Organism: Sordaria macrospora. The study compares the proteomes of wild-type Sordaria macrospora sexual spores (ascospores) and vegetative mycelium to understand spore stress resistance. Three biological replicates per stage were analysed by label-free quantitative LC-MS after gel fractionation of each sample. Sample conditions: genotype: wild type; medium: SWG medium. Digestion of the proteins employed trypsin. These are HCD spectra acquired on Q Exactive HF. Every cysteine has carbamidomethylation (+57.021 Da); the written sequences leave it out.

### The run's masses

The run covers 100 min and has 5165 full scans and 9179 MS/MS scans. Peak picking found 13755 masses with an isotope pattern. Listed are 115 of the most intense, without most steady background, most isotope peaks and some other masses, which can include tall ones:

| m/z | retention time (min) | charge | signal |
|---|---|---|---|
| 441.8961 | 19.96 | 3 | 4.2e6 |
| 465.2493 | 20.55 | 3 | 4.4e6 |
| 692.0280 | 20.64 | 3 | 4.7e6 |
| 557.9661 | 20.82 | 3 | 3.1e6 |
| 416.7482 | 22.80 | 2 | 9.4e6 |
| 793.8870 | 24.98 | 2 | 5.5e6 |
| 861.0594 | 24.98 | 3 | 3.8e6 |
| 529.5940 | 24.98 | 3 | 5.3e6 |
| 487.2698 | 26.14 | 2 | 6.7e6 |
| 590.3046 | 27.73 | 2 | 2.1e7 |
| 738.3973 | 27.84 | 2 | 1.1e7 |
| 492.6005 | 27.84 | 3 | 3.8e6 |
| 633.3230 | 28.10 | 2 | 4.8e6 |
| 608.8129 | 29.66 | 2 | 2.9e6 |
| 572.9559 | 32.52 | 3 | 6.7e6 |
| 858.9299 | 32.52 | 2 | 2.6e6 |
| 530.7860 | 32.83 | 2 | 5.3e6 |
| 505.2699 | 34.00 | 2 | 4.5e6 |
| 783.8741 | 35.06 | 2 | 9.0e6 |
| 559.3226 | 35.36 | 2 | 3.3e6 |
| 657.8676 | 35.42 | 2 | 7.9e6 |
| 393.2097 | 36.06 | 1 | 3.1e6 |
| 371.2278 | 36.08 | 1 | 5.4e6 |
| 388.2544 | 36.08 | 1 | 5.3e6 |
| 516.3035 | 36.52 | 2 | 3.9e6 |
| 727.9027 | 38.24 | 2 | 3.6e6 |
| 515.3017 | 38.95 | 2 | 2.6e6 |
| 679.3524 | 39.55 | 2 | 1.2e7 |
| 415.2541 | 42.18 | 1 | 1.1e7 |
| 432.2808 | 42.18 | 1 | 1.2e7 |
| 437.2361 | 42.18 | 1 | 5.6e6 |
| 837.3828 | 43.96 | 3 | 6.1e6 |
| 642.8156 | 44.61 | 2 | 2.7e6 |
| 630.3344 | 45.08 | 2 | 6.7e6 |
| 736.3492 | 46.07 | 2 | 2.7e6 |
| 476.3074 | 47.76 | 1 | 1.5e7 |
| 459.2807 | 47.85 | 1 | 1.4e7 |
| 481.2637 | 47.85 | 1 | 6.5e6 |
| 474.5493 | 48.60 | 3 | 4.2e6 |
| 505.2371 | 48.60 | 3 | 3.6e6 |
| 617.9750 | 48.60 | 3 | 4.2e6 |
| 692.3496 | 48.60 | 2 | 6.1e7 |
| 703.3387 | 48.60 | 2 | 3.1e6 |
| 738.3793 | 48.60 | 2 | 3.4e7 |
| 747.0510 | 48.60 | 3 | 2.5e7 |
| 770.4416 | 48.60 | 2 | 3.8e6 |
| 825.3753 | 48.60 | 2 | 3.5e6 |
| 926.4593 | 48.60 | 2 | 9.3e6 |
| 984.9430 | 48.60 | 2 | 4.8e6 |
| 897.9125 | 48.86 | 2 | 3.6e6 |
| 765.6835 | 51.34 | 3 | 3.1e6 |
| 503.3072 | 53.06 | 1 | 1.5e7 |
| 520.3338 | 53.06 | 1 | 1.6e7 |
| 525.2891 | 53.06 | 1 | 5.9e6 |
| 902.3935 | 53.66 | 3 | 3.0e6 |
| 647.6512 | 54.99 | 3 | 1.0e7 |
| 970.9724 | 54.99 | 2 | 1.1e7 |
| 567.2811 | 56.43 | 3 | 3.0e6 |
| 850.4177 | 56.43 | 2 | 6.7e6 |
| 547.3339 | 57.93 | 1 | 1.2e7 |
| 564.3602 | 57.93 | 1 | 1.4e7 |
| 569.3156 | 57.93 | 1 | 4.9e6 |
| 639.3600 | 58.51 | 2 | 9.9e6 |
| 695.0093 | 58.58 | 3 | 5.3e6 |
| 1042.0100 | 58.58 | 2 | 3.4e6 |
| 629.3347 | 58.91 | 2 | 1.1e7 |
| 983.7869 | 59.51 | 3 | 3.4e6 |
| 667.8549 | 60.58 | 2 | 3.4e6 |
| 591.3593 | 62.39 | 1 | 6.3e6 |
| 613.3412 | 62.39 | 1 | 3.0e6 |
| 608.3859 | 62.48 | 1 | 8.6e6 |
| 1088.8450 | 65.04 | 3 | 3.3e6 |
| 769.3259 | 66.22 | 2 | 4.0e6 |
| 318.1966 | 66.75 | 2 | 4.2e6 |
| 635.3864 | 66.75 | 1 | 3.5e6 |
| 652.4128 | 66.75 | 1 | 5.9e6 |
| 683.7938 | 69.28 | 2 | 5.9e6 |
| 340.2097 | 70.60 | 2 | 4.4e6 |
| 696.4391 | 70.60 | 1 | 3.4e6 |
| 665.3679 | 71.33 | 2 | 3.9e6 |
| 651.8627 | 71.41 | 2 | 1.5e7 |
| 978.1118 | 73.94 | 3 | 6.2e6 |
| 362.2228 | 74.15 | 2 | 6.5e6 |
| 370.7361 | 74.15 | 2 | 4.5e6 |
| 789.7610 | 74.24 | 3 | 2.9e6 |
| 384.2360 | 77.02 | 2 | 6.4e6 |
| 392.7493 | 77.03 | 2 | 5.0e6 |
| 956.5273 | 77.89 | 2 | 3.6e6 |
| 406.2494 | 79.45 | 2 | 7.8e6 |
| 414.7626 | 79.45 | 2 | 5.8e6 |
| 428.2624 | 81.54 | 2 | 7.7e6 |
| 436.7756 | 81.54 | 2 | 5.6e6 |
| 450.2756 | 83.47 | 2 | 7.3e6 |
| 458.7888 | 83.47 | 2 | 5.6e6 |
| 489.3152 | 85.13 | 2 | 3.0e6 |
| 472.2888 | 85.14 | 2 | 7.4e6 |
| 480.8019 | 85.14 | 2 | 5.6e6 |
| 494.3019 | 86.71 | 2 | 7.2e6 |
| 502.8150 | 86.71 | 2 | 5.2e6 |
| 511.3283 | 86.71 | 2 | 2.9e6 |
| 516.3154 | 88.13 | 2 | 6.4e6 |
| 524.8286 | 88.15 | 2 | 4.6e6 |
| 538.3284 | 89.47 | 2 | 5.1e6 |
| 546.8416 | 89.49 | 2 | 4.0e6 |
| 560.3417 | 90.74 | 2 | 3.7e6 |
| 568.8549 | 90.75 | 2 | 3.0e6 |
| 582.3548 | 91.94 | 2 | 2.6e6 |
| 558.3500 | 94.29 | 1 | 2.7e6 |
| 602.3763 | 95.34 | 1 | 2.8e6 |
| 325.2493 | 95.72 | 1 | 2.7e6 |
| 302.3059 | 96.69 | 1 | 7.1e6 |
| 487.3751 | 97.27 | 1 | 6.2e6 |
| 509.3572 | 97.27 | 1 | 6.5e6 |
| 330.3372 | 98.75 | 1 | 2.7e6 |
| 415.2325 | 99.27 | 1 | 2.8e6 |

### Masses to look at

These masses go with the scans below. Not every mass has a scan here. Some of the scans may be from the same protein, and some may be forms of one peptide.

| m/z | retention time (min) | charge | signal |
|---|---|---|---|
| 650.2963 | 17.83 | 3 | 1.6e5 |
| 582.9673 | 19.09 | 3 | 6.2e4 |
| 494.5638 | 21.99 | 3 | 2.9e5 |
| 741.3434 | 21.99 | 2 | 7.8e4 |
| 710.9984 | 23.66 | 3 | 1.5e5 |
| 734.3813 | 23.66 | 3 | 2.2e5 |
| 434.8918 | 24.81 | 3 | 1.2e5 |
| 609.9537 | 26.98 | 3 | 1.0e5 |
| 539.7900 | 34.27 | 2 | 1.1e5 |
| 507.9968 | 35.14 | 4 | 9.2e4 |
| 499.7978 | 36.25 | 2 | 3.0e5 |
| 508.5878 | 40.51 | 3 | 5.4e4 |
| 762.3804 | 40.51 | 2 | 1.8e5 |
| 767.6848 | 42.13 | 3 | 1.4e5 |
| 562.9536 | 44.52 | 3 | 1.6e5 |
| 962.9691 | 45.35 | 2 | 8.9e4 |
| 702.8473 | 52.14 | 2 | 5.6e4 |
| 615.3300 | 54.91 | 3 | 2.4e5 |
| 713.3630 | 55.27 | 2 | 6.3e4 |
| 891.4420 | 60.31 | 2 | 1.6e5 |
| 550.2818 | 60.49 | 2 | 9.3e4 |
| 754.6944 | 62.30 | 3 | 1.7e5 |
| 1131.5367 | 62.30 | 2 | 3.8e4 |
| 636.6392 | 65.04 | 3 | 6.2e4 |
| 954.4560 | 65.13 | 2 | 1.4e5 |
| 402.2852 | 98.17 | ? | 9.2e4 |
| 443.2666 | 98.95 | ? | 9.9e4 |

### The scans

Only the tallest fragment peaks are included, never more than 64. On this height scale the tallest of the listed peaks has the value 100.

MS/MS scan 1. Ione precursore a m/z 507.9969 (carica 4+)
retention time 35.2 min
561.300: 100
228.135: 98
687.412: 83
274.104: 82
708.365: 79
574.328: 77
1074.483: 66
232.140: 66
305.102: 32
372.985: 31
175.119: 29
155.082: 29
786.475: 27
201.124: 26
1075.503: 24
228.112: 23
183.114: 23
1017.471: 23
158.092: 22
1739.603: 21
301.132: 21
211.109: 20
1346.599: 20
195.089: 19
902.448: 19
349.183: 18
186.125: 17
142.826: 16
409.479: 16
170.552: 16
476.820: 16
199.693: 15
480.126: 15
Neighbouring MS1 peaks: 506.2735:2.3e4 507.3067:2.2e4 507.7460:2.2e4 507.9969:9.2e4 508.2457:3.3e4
Putative peptide: GPTGDIIYHGN[Deamidated]GHFSIEGR selected as M+1 [0.90]
Source protein: Nitrate reductase [NADPH] (SMACR_07620, A0A8S8ZWY3)
Explained peaks: 155.082: b2; 158.092: y1-17; 175.119: y1; 183.114: internal-SI-18; 195.089: internal-HG; 201.124: internal-SI; 228.135: a3; 232.140: y2; 274.104: internal-TGD; 301.132: internal-YH; 561.300: y5; 708.365: y6; 902.448: y8; 1017.471: y9; 1074.483: y10

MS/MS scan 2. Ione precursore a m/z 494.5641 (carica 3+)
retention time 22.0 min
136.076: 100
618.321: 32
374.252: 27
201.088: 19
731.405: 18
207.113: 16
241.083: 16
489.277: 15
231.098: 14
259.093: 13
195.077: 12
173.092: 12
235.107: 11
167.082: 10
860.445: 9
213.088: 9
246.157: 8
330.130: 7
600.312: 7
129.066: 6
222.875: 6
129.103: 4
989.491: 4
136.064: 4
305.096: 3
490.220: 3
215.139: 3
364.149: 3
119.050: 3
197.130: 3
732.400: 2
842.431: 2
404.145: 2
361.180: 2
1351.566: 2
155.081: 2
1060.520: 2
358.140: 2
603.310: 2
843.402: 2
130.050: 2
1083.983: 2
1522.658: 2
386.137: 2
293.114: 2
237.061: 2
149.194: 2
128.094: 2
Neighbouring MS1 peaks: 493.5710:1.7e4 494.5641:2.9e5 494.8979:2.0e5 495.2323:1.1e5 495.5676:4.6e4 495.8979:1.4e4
Putative peptide: EEYAEEIEDARK [0.99]
Source protein: Nitrate reductase [NADPH] (SMACR_07620, A0A8S8ZWY3)
Explained peaks: 129.103: y1-18; 136.076: Imm-Y; 173.092: internal-AE-28; 201.088: internal-AE; 207.113: internal-YA-28; 231.098: a2; 235.107: internal-YA; 241.083: b2-18; 259.093: b2; 293.114: internal-EY; 330.130: internal-AEE; 364.149: internal-EYA; 374.252: y3; 404.145: b3-18; 489.277: y4; 600.312: y5-18; 618.321: y5; 731.405: y6; 842.431: y7-18; 860.445: y7; 989.491: y8; 1060.520: y9

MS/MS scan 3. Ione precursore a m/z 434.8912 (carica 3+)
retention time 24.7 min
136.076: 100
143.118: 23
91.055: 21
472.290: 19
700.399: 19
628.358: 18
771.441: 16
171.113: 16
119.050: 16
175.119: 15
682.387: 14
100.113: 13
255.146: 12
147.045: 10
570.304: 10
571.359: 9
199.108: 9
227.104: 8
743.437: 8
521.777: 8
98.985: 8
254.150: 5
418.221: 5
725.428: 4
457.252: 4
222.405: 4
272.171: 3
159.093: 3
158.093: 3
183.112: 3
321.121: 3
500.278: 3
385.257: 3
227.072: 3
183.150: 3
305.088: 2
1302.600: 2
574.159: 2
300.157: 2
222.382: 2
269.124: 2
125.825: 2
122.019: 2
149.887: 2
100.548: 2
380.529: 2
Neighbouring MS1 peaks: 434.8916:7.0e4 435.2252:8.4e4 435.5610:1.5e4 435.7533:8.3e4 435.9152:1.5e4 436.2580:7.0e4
Putative peptide: YPEERPLGWR [0.99]
Source protein: Nitrate reductase [NADPH] (SMACR_07620, A0A8S8ZWY3)
Explained peaks: 136.076: Imm-Y; 158.093: y1-17; 159.093: Imm-W; 175.119: y1; 418.221: y3; 457.252: y7(2+); 521.777: y8(2+); 570.304: y9(2+); 628.358: y5

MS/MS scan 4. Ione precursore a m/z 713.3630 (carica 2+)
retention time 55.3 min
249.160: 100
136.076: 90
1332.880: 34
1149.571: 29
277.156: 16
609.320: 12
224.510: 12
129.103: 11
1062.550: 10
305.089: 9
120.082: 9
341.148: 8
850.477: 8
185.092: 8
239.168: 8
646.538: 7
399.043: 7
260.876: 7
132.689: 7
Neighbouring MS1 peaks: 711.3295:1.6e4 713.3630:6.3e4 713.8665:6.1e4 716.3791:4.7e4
Putative peptide: not identified

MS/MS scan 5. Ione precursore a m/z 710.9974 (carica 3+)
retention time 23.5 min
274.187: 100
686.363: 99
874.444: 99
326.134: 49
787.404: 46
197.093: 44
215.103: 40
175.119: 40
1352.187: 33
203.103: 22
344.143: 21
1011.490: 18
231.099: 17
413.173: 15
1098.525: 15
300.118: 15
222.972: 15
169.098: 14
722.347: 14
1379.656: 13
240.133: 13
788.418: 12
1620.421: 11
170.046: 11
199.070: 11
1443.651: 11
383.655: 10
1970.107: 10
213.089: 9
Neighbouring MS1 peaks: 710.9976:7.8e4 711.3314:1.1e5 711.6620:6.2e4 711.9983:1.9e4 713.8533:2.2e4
Putative peptide: [Acetyl]-ATESEKPTM[Oxidation]SHSTPWEVR [0.99]
Source protein: Nitrate reductase [NADPH] (SMACR_07620, A0A8S8ZWY3)
Explained peaks: 175.119: y1; 197.093: b2-18; 203.103: internal-TE-28; 213.089: internal-TE-18; 215.103: b2; 231.099: internal-TE; 274.187: y2; 326.134: b3-18; 344.143: b3; 413.173: b4-18; 686.363: y5; 722.347: y12(2+); 787.404: y6; 874.444: y7; 1011.490: y8; 1098.525: y9; 1443.651: y12

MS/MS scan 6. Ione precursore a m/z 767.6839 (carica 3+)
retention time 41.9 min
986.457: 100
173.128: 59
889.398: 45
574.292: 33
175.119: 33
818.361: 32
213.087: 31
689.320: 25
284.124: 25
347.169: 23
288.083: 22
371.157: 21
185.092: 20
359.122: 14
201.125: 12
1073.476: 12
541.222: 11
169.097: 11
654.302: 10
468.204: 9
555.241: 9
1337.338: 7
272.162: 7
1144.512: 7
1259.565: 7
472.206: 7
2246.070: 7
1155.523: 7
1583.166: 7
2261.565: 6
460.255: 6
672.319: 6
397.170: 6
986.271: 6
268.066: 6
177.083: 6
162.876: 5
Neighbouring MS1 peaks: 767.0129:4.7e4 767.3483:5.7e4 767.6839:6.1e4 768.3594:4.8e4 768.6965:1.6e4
Putative peptide: unknown

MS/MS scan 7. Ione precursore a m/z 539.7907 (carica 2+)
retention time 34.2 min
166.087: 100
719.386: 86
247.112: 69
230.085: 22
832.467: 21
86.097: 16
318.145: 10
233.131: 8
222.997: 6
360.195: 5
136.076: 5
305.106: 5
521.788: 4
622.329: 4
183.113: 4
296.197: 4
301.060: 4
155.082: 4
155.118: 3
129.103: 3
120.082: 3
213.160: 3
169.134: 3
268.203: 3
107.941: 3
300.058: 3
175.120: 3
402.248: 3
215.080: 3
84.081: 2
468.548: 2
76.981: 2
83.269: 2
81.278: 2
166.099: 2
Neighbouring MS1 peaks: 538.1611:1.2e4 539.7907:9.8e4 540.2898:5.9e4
Putative peptide: VM[Oxidation]IPGYIGGR [0.99]
Source protein: Nitrate reductase [NADPH] (SMACR_07620, A0A8S8ZWY3)
Explained peaks: 86.097: Imm-L/I; 136.076: Imm-Y; 155.082: internal-PG; 175.120: y1; 183.113: b2-64; 247.112: b2; 296.197: b3-64; 318.145: internal-PGY; 360.195: b3; 402.248: y4; 622.329: y6; 719.386: y7; 832.467: y8

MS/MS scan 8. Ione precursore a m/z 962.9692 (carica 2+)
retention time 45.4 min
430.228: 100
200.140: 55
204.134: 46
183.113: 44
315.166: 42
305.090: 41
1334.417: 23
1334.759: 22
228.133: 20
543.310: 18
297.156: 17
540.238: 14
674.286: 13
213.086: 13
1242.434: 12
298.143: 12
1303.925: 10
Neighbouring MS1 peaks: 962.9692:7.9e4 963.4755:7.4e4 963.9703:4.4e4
Putative peptide: QVSPDTNTYTFQLPEGK [0.90]
Source protein: Nitrate reductase [NADPH] (SMACR_07620, A0A8S8ZWY3)
Explained peaks: 200.140: a2; 204.134: y2; 213.086: internal-PD; 228.133: b2; 297.156: b3-18; 298.143: b3-17; 315.166: b3; 430.228: y4; 543.310: y5

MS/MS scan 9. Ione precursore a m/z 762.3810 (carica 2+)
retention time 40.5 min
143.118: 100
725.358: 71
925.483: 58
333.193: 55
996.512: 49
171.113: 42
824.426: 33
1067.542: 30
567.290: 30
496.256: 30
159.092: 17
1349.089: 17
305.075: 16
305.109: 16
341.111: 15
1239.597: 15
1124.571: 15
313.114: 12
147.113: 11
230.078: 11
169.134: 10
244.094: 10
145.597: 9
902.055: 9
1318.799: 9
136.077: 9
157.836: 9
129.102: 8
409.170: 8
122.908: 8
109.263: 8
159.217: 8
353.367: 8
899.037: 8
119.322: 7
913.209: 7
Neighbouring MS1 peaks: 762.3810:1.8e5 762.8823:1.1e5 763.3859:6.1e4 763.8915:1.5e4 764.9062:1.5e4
Putative peptide: GLNN[Deamidated]GAATVGTAYWK [0.90]
Source protein: Nitrate reductase [NADPH] (SMACR_07620, A0A8S8ZWY3)
Explained peaks: 129.102: y1-18; 136.077: Imm-Y; 143.118: a2; 147.113: y1; 159.092: Imm-W; 171.113: b2; 230.078: internal-NN[Deamidated]; 244.094: internal-N[Deamidated]GA; 333.193: y2; 496.256: y3; 567.290: y4; 725.358: y6; 824.426: y7; 925.483: y8; 996.512: y9; 1067.542: y10; 1124.571: y11; 1239.597: y12

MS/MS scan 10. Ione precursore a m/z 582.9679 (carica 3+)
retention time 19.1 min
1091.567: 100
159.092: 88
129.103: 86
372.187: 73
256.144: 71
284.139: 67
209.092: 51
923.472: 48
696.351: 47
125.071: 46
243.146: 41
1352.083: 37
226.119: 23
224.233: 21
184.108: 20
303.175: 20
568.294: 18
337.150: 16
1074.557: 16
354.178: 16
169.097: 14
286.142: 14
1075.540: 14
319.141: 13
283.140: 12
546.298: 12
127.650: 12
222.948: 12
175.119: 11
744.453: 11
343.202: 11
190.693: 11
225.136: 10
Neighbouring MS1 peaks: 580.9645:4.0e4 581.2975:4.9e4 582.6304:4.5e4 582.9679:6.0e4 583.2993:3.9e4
Putative peptide: NKEPWPANLQQHQR selected as M+1 [0.99]
Source protein: Nitrate reductase [NADPH] (SMACR_07620, A0A8S8ZWY3)
Explained peaks: 159.092: Imm-W; 169.097: internal-PA; 175.119: y1; 225.136: b2-18; 226.119: b2-17; 243.146: b2; 256.144: internal-PW-28; 283.140: internal-PAN; 284.139: internal-PW; 303.175: y2; 354.178: b3-18; 372.187: b3; 568.294: y4; 696.351: y5; 923.472: y7; 1091.567: y9

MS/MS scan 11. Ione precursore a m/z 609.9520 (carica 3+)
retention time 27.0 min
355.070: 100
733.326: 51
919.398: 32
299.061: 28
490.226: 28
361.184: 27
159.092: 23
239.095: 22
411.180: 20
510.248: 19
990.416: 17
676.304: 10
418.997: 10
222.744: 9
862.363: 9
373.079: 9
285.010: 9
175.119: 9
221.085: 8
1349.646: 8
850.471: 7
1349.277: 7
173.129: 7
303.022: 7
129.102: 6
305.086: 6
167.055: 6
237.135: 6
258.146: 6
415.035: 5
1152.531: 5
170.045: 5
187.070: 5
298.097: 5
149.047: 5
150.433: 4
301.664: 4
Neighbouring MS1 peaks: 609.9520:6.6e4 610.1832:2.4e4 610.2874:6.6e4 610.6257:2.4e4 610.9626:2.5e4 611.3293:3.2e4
Putative peptide: ICHVLSQAGEGWEGER [0.99]
Source protein: Nitrate reductase [NADPH] (SMACR_07620, A0A8S8ZWY3)
Explained peaks: 159.092: Imm-W; 175.119: y1; 187.070: internal-GE; 237.135: internal-HV; 298.097: internal-CH; 361.184: y3; 411.180: b3; 490.226: y4; 510.248: b4; 676.304: y5; 733.326: y6; 862.363: y7; 919.398: y8; 990.416: y9; 1152.531: b11

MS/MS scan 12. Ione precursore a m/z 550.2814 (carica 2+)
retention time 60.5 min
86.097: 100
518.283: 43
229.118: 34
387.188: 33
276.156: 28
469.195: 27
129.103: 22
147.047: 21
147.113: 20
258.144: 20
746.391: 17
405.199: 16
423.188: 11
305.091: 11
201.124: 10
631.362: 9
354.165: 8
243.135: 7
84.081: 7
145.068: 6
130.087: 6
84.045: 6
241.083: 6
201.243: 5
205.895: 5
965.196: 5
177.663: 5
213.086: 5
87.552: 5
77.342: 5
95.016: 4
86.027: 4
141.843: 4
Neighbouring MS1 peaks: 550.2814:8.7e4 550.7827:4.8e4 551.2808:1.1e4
Putative peptide: [Gln->pyro-Glu]-QELDILEEK [0.99]
Source protein: Nitrate reductase [NADPH] (SMACR_07620, A0A8S8ZWY3)
Explained peaks: 84.045: a1; 84.081: Imm-K-17; 86.097: Imm-L/I; 129.103: y1-18; 130.087: y1-17; 147.113: y1; 201.124: internal-LD-28; 213.086: a2; 229.118: internal-LD; 241.083: b2; 243.135: internal-EL; 258.144: y2-18; 276.156: y2; 354.165: b3; 387.188: y3-18; 405.199: y3; 469.195: b4; 518.283: y4; 631.362: y5; 746.391: y6

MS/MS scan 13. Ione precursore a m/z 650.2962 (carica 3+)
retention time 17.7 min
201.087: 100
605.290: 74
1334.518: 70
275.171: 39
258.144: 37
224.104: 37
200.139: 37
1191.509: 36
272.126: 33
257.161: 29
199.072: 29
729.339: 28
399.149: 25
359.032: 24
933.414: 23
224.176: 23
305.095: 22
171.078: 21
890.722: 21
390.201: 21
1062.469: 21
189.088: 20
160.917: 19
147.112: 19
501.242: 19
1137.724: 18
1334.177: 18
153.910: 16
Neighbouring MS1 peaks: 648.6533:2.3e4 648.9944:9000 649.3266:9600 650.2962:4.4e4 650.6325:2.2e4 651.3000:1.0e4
Putative peptide: ESAEAAAKEEAEQSQDQK [0.90]
Source protein: Nitrate reductase [NADPH] (SMACR_07620, A0A8S8ZWY3)
Explained peaks: 147.112: y1; 189.088: a2; 199.072: b2-18; 257.161: y2-18; 258.144: y2-17; 272.126: internal-AEA; 275.171: y2; 390.201: y3; 399.149: b4-18; 605.290: y5; 933.414: y8; 1062.469: y9; 1191.509: y10

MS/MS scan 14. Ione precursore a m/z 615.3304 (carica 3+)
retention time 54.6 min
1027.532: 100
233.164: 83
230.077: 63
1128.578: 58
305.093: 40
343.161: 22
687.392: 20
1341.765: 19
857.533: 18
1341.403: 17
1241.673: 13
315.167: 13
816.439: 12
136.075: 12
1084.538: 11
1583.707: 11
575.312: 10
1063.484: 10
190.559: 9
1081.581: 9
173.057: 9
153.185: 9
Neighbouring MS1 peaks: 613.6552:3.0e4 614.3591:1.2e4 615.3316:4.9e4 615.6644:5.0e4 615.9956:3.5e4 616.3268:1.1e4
Putative peptide: LFDGGLITPNELHYVR [0.90]
Source protein: Nitrate reductase [NADPH] (SMACR_07620, A0A8S8ZWY3)
Explained peaks: 136.075: Imm-Y; 173.057: internal-DG; 230.077: internal-DGG; 233.164: a2; 343.161: internal-DGGL; 687.392: y5; 816.439: y6; 1027.532: y8; 1128.578: y9; 1241.673: y10

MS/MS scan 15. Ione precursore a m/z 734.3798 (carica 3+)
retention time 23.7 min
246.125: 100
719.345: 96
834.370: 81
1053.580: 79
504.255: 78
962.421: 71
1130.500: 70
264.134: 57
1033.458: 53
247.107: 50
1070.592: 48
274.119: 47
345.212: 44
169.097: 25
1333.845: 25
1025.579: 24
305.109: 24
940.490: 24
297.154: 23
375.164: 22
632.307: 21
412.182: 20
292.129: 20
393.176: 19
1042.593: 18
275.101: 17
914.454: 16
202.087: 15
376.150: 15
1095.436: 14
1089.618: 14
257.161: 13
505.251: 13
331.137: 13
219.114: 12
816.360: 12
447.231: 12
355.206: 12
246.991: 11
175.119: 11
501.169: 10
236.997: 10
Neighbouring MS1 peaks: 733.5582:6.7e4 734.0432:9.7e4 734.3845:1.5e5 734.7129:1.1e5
Putative peptide: QYTPTRPILPAQDSQGSQGR selected as M+1 [0.99]
Source protein: Nitrate reductase [NADPH] (SMACR_07620, A0A8S8ZWY3)
Explained peaks: 169.097: internal-PA; 175.119: y1; 264.134: a2; 274.119: b2-18; 275.101: b2-17; 292.129: b2; 297.154: internal-PAQ; 355.206: internal-PTR; 375.164: b3-18; 376.150: b3-17; 393.176: b3; 412.182: internal-PAQD; 447.231: y4; 504.255: y5; 632.307: y6; 719.345: y7; 816.360: y8-18; 834.370: y8; 940.490: b8-17; 962.421: y9; 1033.458: y10; 1053.580: b9-17; 1070.592: b9; 1130.500: y11

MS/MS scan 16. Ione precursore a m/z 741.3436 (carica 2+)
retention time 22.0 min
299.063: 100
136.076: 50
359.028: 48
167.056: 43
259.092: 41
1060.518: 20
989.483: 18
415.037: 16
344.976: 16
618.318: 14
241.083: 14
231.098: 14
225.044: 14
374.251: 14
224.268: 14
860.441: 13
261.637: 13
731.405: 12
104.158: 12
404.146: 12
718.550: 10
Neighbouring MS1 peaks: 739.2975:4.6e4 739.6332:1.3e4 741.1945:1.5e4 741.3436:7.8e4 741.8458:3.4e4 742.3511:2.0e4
The same neutral mass as scan 2, at another charge and at about the same time. Shared peaks include scan 2's b2, y3, y5, y6, y7, y8 and y9.
Putative peptide: EEYAEEIEDARK [0.99]
Source protein: Nitrate reductase [NADPH] (SMACR_07620, A0A8S8ZWY3)
Explained peaks: 136.076: Imm-Y; 231.098: a2; 241.083: b2-18; 259.092: b2; 374.251: y3; 404.146: b3-18; 618.318: y5; 731.405: y6; 860.441: y7; 989.483: y8; 1060.518: y9

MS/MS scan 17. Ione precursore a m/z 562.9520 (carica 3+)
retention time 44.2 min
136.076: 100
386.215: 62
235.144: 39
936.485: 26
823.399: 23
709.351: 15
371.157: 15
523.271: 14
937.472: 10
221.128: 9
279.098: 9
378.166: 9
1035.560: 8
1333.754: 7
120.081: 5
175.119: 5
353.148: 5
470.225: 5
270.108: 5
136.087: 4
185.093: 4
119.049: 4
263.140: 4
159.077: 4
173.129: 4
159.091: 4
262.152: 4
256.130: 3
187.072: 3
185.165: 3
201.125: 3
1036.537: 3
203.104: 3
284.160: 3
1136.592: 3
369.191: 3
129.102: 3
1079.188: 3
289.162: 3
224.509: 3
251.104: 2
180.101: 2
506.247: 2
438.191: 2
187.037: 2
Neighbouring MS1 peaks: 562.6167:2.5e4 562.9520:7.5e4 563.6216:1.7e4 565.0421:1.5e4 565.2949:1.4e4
Putative peptide: VYDATTVLNWHPGGR selected as M+1 [0.99]
Source protein: Nitrate reductase [NADPH] (SMACR_07620, A0A8S8ZWY3)
Explained peaks: 136.076: Imm-Y; 159.077: internal-DA-28; 159.091: Imm-W; 173.129: internal-TV-28; 175.119: y1; 185.093: internal-TT-18; 187.072: internal-DA; 201.125: internal-TV; 203.104: internal-TT; 235.144: a2; 251.104: internal-YD-28; 263.140: b2; 279.098: internal-YD; 289.162: y3; 369.191: y4-17; 378.166: b3; 386.215: y4; 438.191: internal-NWH; 506.247: y5-17; 523.271: y5; 709.351: y6; 823.399: y7; 936.485: y8; 1035.560: y9; 1136.592: y10

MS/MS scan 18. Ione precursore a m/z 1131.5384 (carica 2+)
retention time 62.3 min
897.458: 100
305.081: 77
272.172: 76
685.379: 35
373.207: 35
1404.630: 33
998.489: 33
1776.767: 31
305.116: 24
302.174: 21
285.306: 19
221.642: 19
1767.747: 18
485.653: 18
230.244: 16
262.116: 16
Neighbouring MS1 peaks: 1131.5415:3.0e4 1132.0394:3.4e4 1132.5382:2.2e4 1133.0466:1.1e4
Putative peptide: TSIAIDEQDQYTPDNWLPR [0.90]
Source protein: Nitrate reductase [NADPH] (SMACR_07620, A0A8S8ZWY3)
Explained peaks: 272.172: y2; 302.174: b3; 373.207: b4; 685.379: y5; 897.458: y7; 998.489: y8; 1404.630: y11; 1776.767: y14

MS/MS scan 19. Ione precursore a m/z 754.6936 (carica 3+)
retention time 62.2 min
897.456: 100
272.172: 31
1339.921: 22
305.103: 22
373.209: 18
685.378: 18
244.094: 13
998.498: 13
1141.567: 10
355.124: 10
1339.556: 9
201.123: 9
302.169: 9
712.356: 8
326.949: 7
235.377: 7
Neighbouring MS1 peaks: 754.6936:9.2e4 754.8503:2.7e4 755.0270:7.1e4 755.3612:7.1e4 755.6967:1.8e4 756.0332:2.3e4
Same neutral mass as scan 18, in a different charge state and at about the same time. Recurring here: that scan's b3, b4, y2, y5, y7 and y8.
Putative peptide: TSIAIDEQDQYTPDNWLPR [0.90]
Source protein: Nitrate reductase [NADPH] (SMACR_07620, A0A8S8ZWY3)
Explained peaks: 201.123: internal-SI; 244.094: internal-QD; 272.172: y2; 302.169: b3; 373.209: b4; 685.378: y5; 712.356: b7-18; 897.456: y7; 998.498: y8

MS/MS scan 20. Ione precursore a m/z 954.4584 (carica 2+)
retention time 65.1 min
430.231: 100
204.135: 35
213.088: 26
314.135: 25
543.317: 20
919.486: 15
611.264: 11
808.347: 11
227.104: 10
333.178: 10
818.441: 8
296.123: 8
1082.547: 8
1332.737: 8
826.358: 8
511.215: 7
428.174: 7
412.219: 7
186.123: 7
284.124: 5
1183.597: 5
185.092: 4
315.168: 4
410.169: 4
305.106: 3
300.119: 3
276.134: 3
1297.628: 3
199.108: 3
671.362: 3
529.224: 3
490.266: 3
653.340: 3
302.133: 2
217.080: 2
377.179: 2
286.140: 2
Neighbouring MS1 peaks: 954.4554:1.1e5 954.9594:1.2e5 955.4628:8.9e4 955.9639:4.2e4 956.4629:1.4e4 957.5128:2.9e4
Relative to scan 8, the neutral mass is about 17.02 Da lighter. The peaks in common include that scan's y2, y4 and y5.
Putative peptide: [Gln->pyro-Glu]-QVSPDTNTYTFQLPEGK [0.99]
Source protein: Nitrate reductase [NADPH] (SMACR_07620, A0A8S8ZWY3)
Explained peaks: 185.092: internal-SP; 186.123: y2-18; 199.108: internal-PE-28; 204.135: y2; 213.088: internal-PD; 217.080: internal-DT; 227.104: internal-PE; 276.134: internal-FQ; 284.124: internal-PEG; 296.123: internal-PDT-18; 300.119: internal-SPD; 314.135: internal-PDT; 315.168: y3-18; 333.178: y3; 377.179: b4-18; 412.219: y4-18; 428.174: internal-PDTN; 430.231: y4; 490.266: internal-TFQL; 529.224: internal-PDTNT; 543.317: y5; 611.264: b6; 671.362: y6; 808.347: b8-18; 818.441: y7; 826.358: b8; 919.486: y8; 1082.547: y9; 1183.597: y10; 1297.628: y11

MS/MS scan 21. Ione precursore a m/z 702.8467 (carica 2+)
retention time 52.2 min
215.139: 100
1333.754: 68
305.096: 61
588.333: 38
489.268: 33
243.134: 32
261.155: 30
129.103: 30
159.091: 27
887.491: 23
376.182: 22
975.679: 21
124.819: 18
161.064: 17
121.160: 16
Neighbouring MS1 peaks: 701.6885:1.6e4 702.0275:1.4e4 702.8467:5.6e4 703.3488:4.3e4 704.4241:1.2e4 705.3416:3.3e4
Putative peptide: LEDCWLVIDNK [0.99]
Source protein: Nitrate reductase [NADPH] (SMACR_07620, A0A8S8ZWY3)
Explained peaks: 129.103: y1-18; 159.091: Imm-W; 215.139: a2; 243.134: b2; 261.155: y2; 376.182: y3; 489.268: y4; 588.333: y5; 887.491: y7

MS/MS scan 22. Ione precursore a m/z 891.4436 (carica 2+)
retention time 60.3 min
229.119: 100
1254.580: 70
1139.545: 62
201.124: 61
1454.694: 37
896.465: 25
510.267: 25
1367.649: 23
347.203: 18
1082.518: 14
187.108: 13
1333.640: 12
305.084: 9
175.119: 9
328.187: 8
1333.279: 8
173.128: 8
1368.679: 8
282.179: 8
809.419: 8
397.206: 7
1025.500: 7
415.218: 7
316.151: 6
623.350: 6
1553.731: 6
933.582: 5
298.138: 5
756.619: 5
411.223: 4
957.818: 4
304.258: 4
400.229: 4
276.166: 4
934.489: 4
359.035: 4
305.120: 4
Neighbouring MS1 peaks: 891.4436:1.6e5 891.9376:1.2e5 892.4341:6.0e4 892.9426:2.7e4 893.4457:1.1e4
Putative peptide: VEVSLDGGESWLYATR [0.99]
Source protein: Nitrate reductase [NADPH] (SMACR_07620, A0A8S8ZWY3)
Explained peaks: 175.119: y1; 187.108: internal-VS; 201.124: a2; 229.119: b2; 276.166: y2; 298.138: internal-EVS-18; 316.151: internal-EVS; 328.187: b3; 347.203: y3; 397.206: b4-18; 415.218: b4; 510.267: y4; 623.350: y5; 809.419: y6; 896.465: y7; 1025.500: y8; 1082.518: y9; 1139.545: y10; 1254.580: y11; 1367.649: y12; 1454.694: y13; 1553.731: y14

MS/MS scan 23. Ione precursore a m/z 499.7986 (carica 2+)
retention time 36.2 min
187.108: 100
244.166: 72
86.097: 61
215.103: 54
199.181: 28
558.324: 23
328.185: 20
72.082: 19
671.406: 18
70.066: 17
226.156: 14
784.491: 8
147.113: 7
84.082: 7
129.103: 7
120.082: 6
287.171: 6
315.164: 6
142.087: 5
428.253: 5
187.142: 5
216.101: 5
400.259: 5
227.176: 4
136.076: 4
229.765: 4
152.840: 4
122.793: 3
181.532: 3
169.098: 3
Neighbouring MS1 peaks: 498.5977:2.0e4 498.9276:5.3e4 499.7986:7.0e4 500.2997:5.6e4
Putative peptide: DVLISAGVPK [0.99]
Source protein: Nitrate reductase [NADPH] (SMACR_07620, A0A8S8ZWY3)
Explained peaks: 70.066: Imm-P; 72.082: Imm-V; 84.082: Imm-K-17; 86.097: Imm-L/I; 129.103: y1-18; 147.113: y1; 187.108: a2; 199.181: internal-LI-28; 215.103: b2; 226.156: y2-18; 227.176: internal-LI; 244.166: y2; 315.164: internal-SAGV; 328.185: b3; 400.259: y4; 558.324: y6; 671.406: y7; 784.491: y8

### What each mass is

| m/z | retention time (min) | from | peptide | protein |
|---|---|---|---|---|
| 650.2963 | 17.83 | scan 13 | ESAEAAAKEEAEQSQDQK | Nitrate reductase [NADPH] (A0A8S8ZWY3) |
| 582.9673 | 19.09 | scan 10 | NKEPWPANLQQHQR selected as M+1 | Nitrate reductase [NADPH] (A0A8S8ZWY3) |
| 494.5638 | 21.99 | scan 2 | EEYAEEIEDARK | Nitrate reductase [NADPH] (A0A8S8ZWY3) |
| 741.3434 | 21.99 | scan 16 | EEYAEEIEDARK | Nitrate reductase [NADPH] (A0A8S8ZWY3) |
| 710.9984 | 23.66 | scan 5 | [Acetyl]-ATESEKPTM[Oxidation]SHSTPWEVR | Nitrate reductase [NADPH] (A0A8S8ZWY3) |
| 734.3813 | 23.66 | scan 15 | QYTPTRPILPAQDSQGSQGR selected as M+1 | Nitrate reductase [NADPH] (A0A8S8ZWY3) |
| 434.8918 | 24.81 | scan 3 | YPEERPLGWR | Nitrate reductase [NADPH] (A0A8S8ZWY3) |
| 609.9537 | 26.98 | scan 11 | ICHVLSQAGEGWEGER | Nitrate reductase [NADPH] (A0A8S8ZWY3) |
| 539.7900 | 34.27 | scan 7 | VM[Oxidation]IPGYIGGR | Nitrate reductase [NADPH] (A0A8S8ZWY3) |
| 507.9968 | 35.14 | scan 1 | GPTGDIIYHGN[Deamidated]GHFSIEGR selected as M+1 | Nitrate reductase [NADPH] (A0A8S8ZWY3) |
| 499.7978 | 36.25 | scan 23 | DVLISAGVPK | Nitrate reductase [NADPH] (A0A8S8ZWY3) |
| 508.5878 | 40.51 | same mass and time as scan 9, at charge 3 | GLNN[Deamidated]GAATVGTAYWK | Nitrate reductase [NADPH] (A0A8S8ZWY3) |
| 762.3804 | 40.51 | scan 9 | GLNN[Deamidated]GAATVGTAYWK | Nitrate reductase [NADPH] (A0A8S8ZWY3) |
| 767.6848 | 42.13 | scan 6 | not assigned | - |
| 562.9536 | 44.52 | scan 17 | VYDATTVLNWHPGGR selected as M+1 | Nitrate reductase [NADPH] (A0A8S8ZWY3) |
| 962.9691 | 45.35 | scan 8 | QVSPDTNTYTFQLPEGK | Nitrate reductase [NADPH] (A0A8S8ZWY3) |
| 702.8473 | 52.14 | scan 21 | LEDCWLVIDNK | Nitrate reductase [NADPH] (A0A8S8ZWY3) |
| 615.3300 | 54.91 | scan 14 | LFDGGLITPNELHYVR | Nitrate reductase [NADPH] (A0A8S8ZWY3) |
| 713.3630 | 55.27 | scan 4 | not assigned | - |
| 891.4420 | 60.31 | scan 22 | VEVSLDGGESWLYATR | Nitrate reductase [NADPH] (A0A8S8ZWY3) |
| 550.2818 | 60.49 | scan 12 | [Gln->pyro-Glu]-QELDILEEK | Nitrate reductase [NADPH] (A0A8S8ZWY3) |
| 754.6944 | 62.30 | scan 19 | TSIAIDEQDQYTPDNWLPR | Nitrate reductase [NADPH] (A0A8S8ZWY3) |
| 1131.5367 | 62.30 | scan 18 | TSIAIDEQDQYTPDNWLPR | Nitrate reductase [NADPH] (A0A8S8ZWY3) |
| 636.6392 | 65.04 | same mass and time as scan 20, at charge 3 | [Gln->pyro-Glu]-QVSPDTNTYTFQLPEGK | Nitrate reductase [NADPH] (A0A8S8ZWY3) |
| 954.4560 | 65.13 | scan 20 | [Gln->pyro-Glu]-QVSPDTNTYTFQLPEGK | Nitrate reductase [NADPH] (A0A8S8ZWY3) |
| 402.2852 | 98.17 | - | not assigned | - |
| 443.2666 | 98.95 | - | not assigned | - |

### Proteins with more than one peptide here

- Scans 1, 2, 3, 5, 7, 8, 9, 10, 11, 12, 13, 14, 15, 16, 17, 18, 19, 20, 21, 22 and 23: 18 peptides of Nitrate reductase [NADPH] (SMACR_07620, A0A8S8ZWY3). These scans cover residues 2-19, 62-73, 104-113, 125-138, 254-272, 294-309, 373-387, 393-402, 469-478, 574-589, 717-742, 790-807, 826-842, 867-886, 974-992, 1044-1052 and 1059-1074 of its 1268 residues.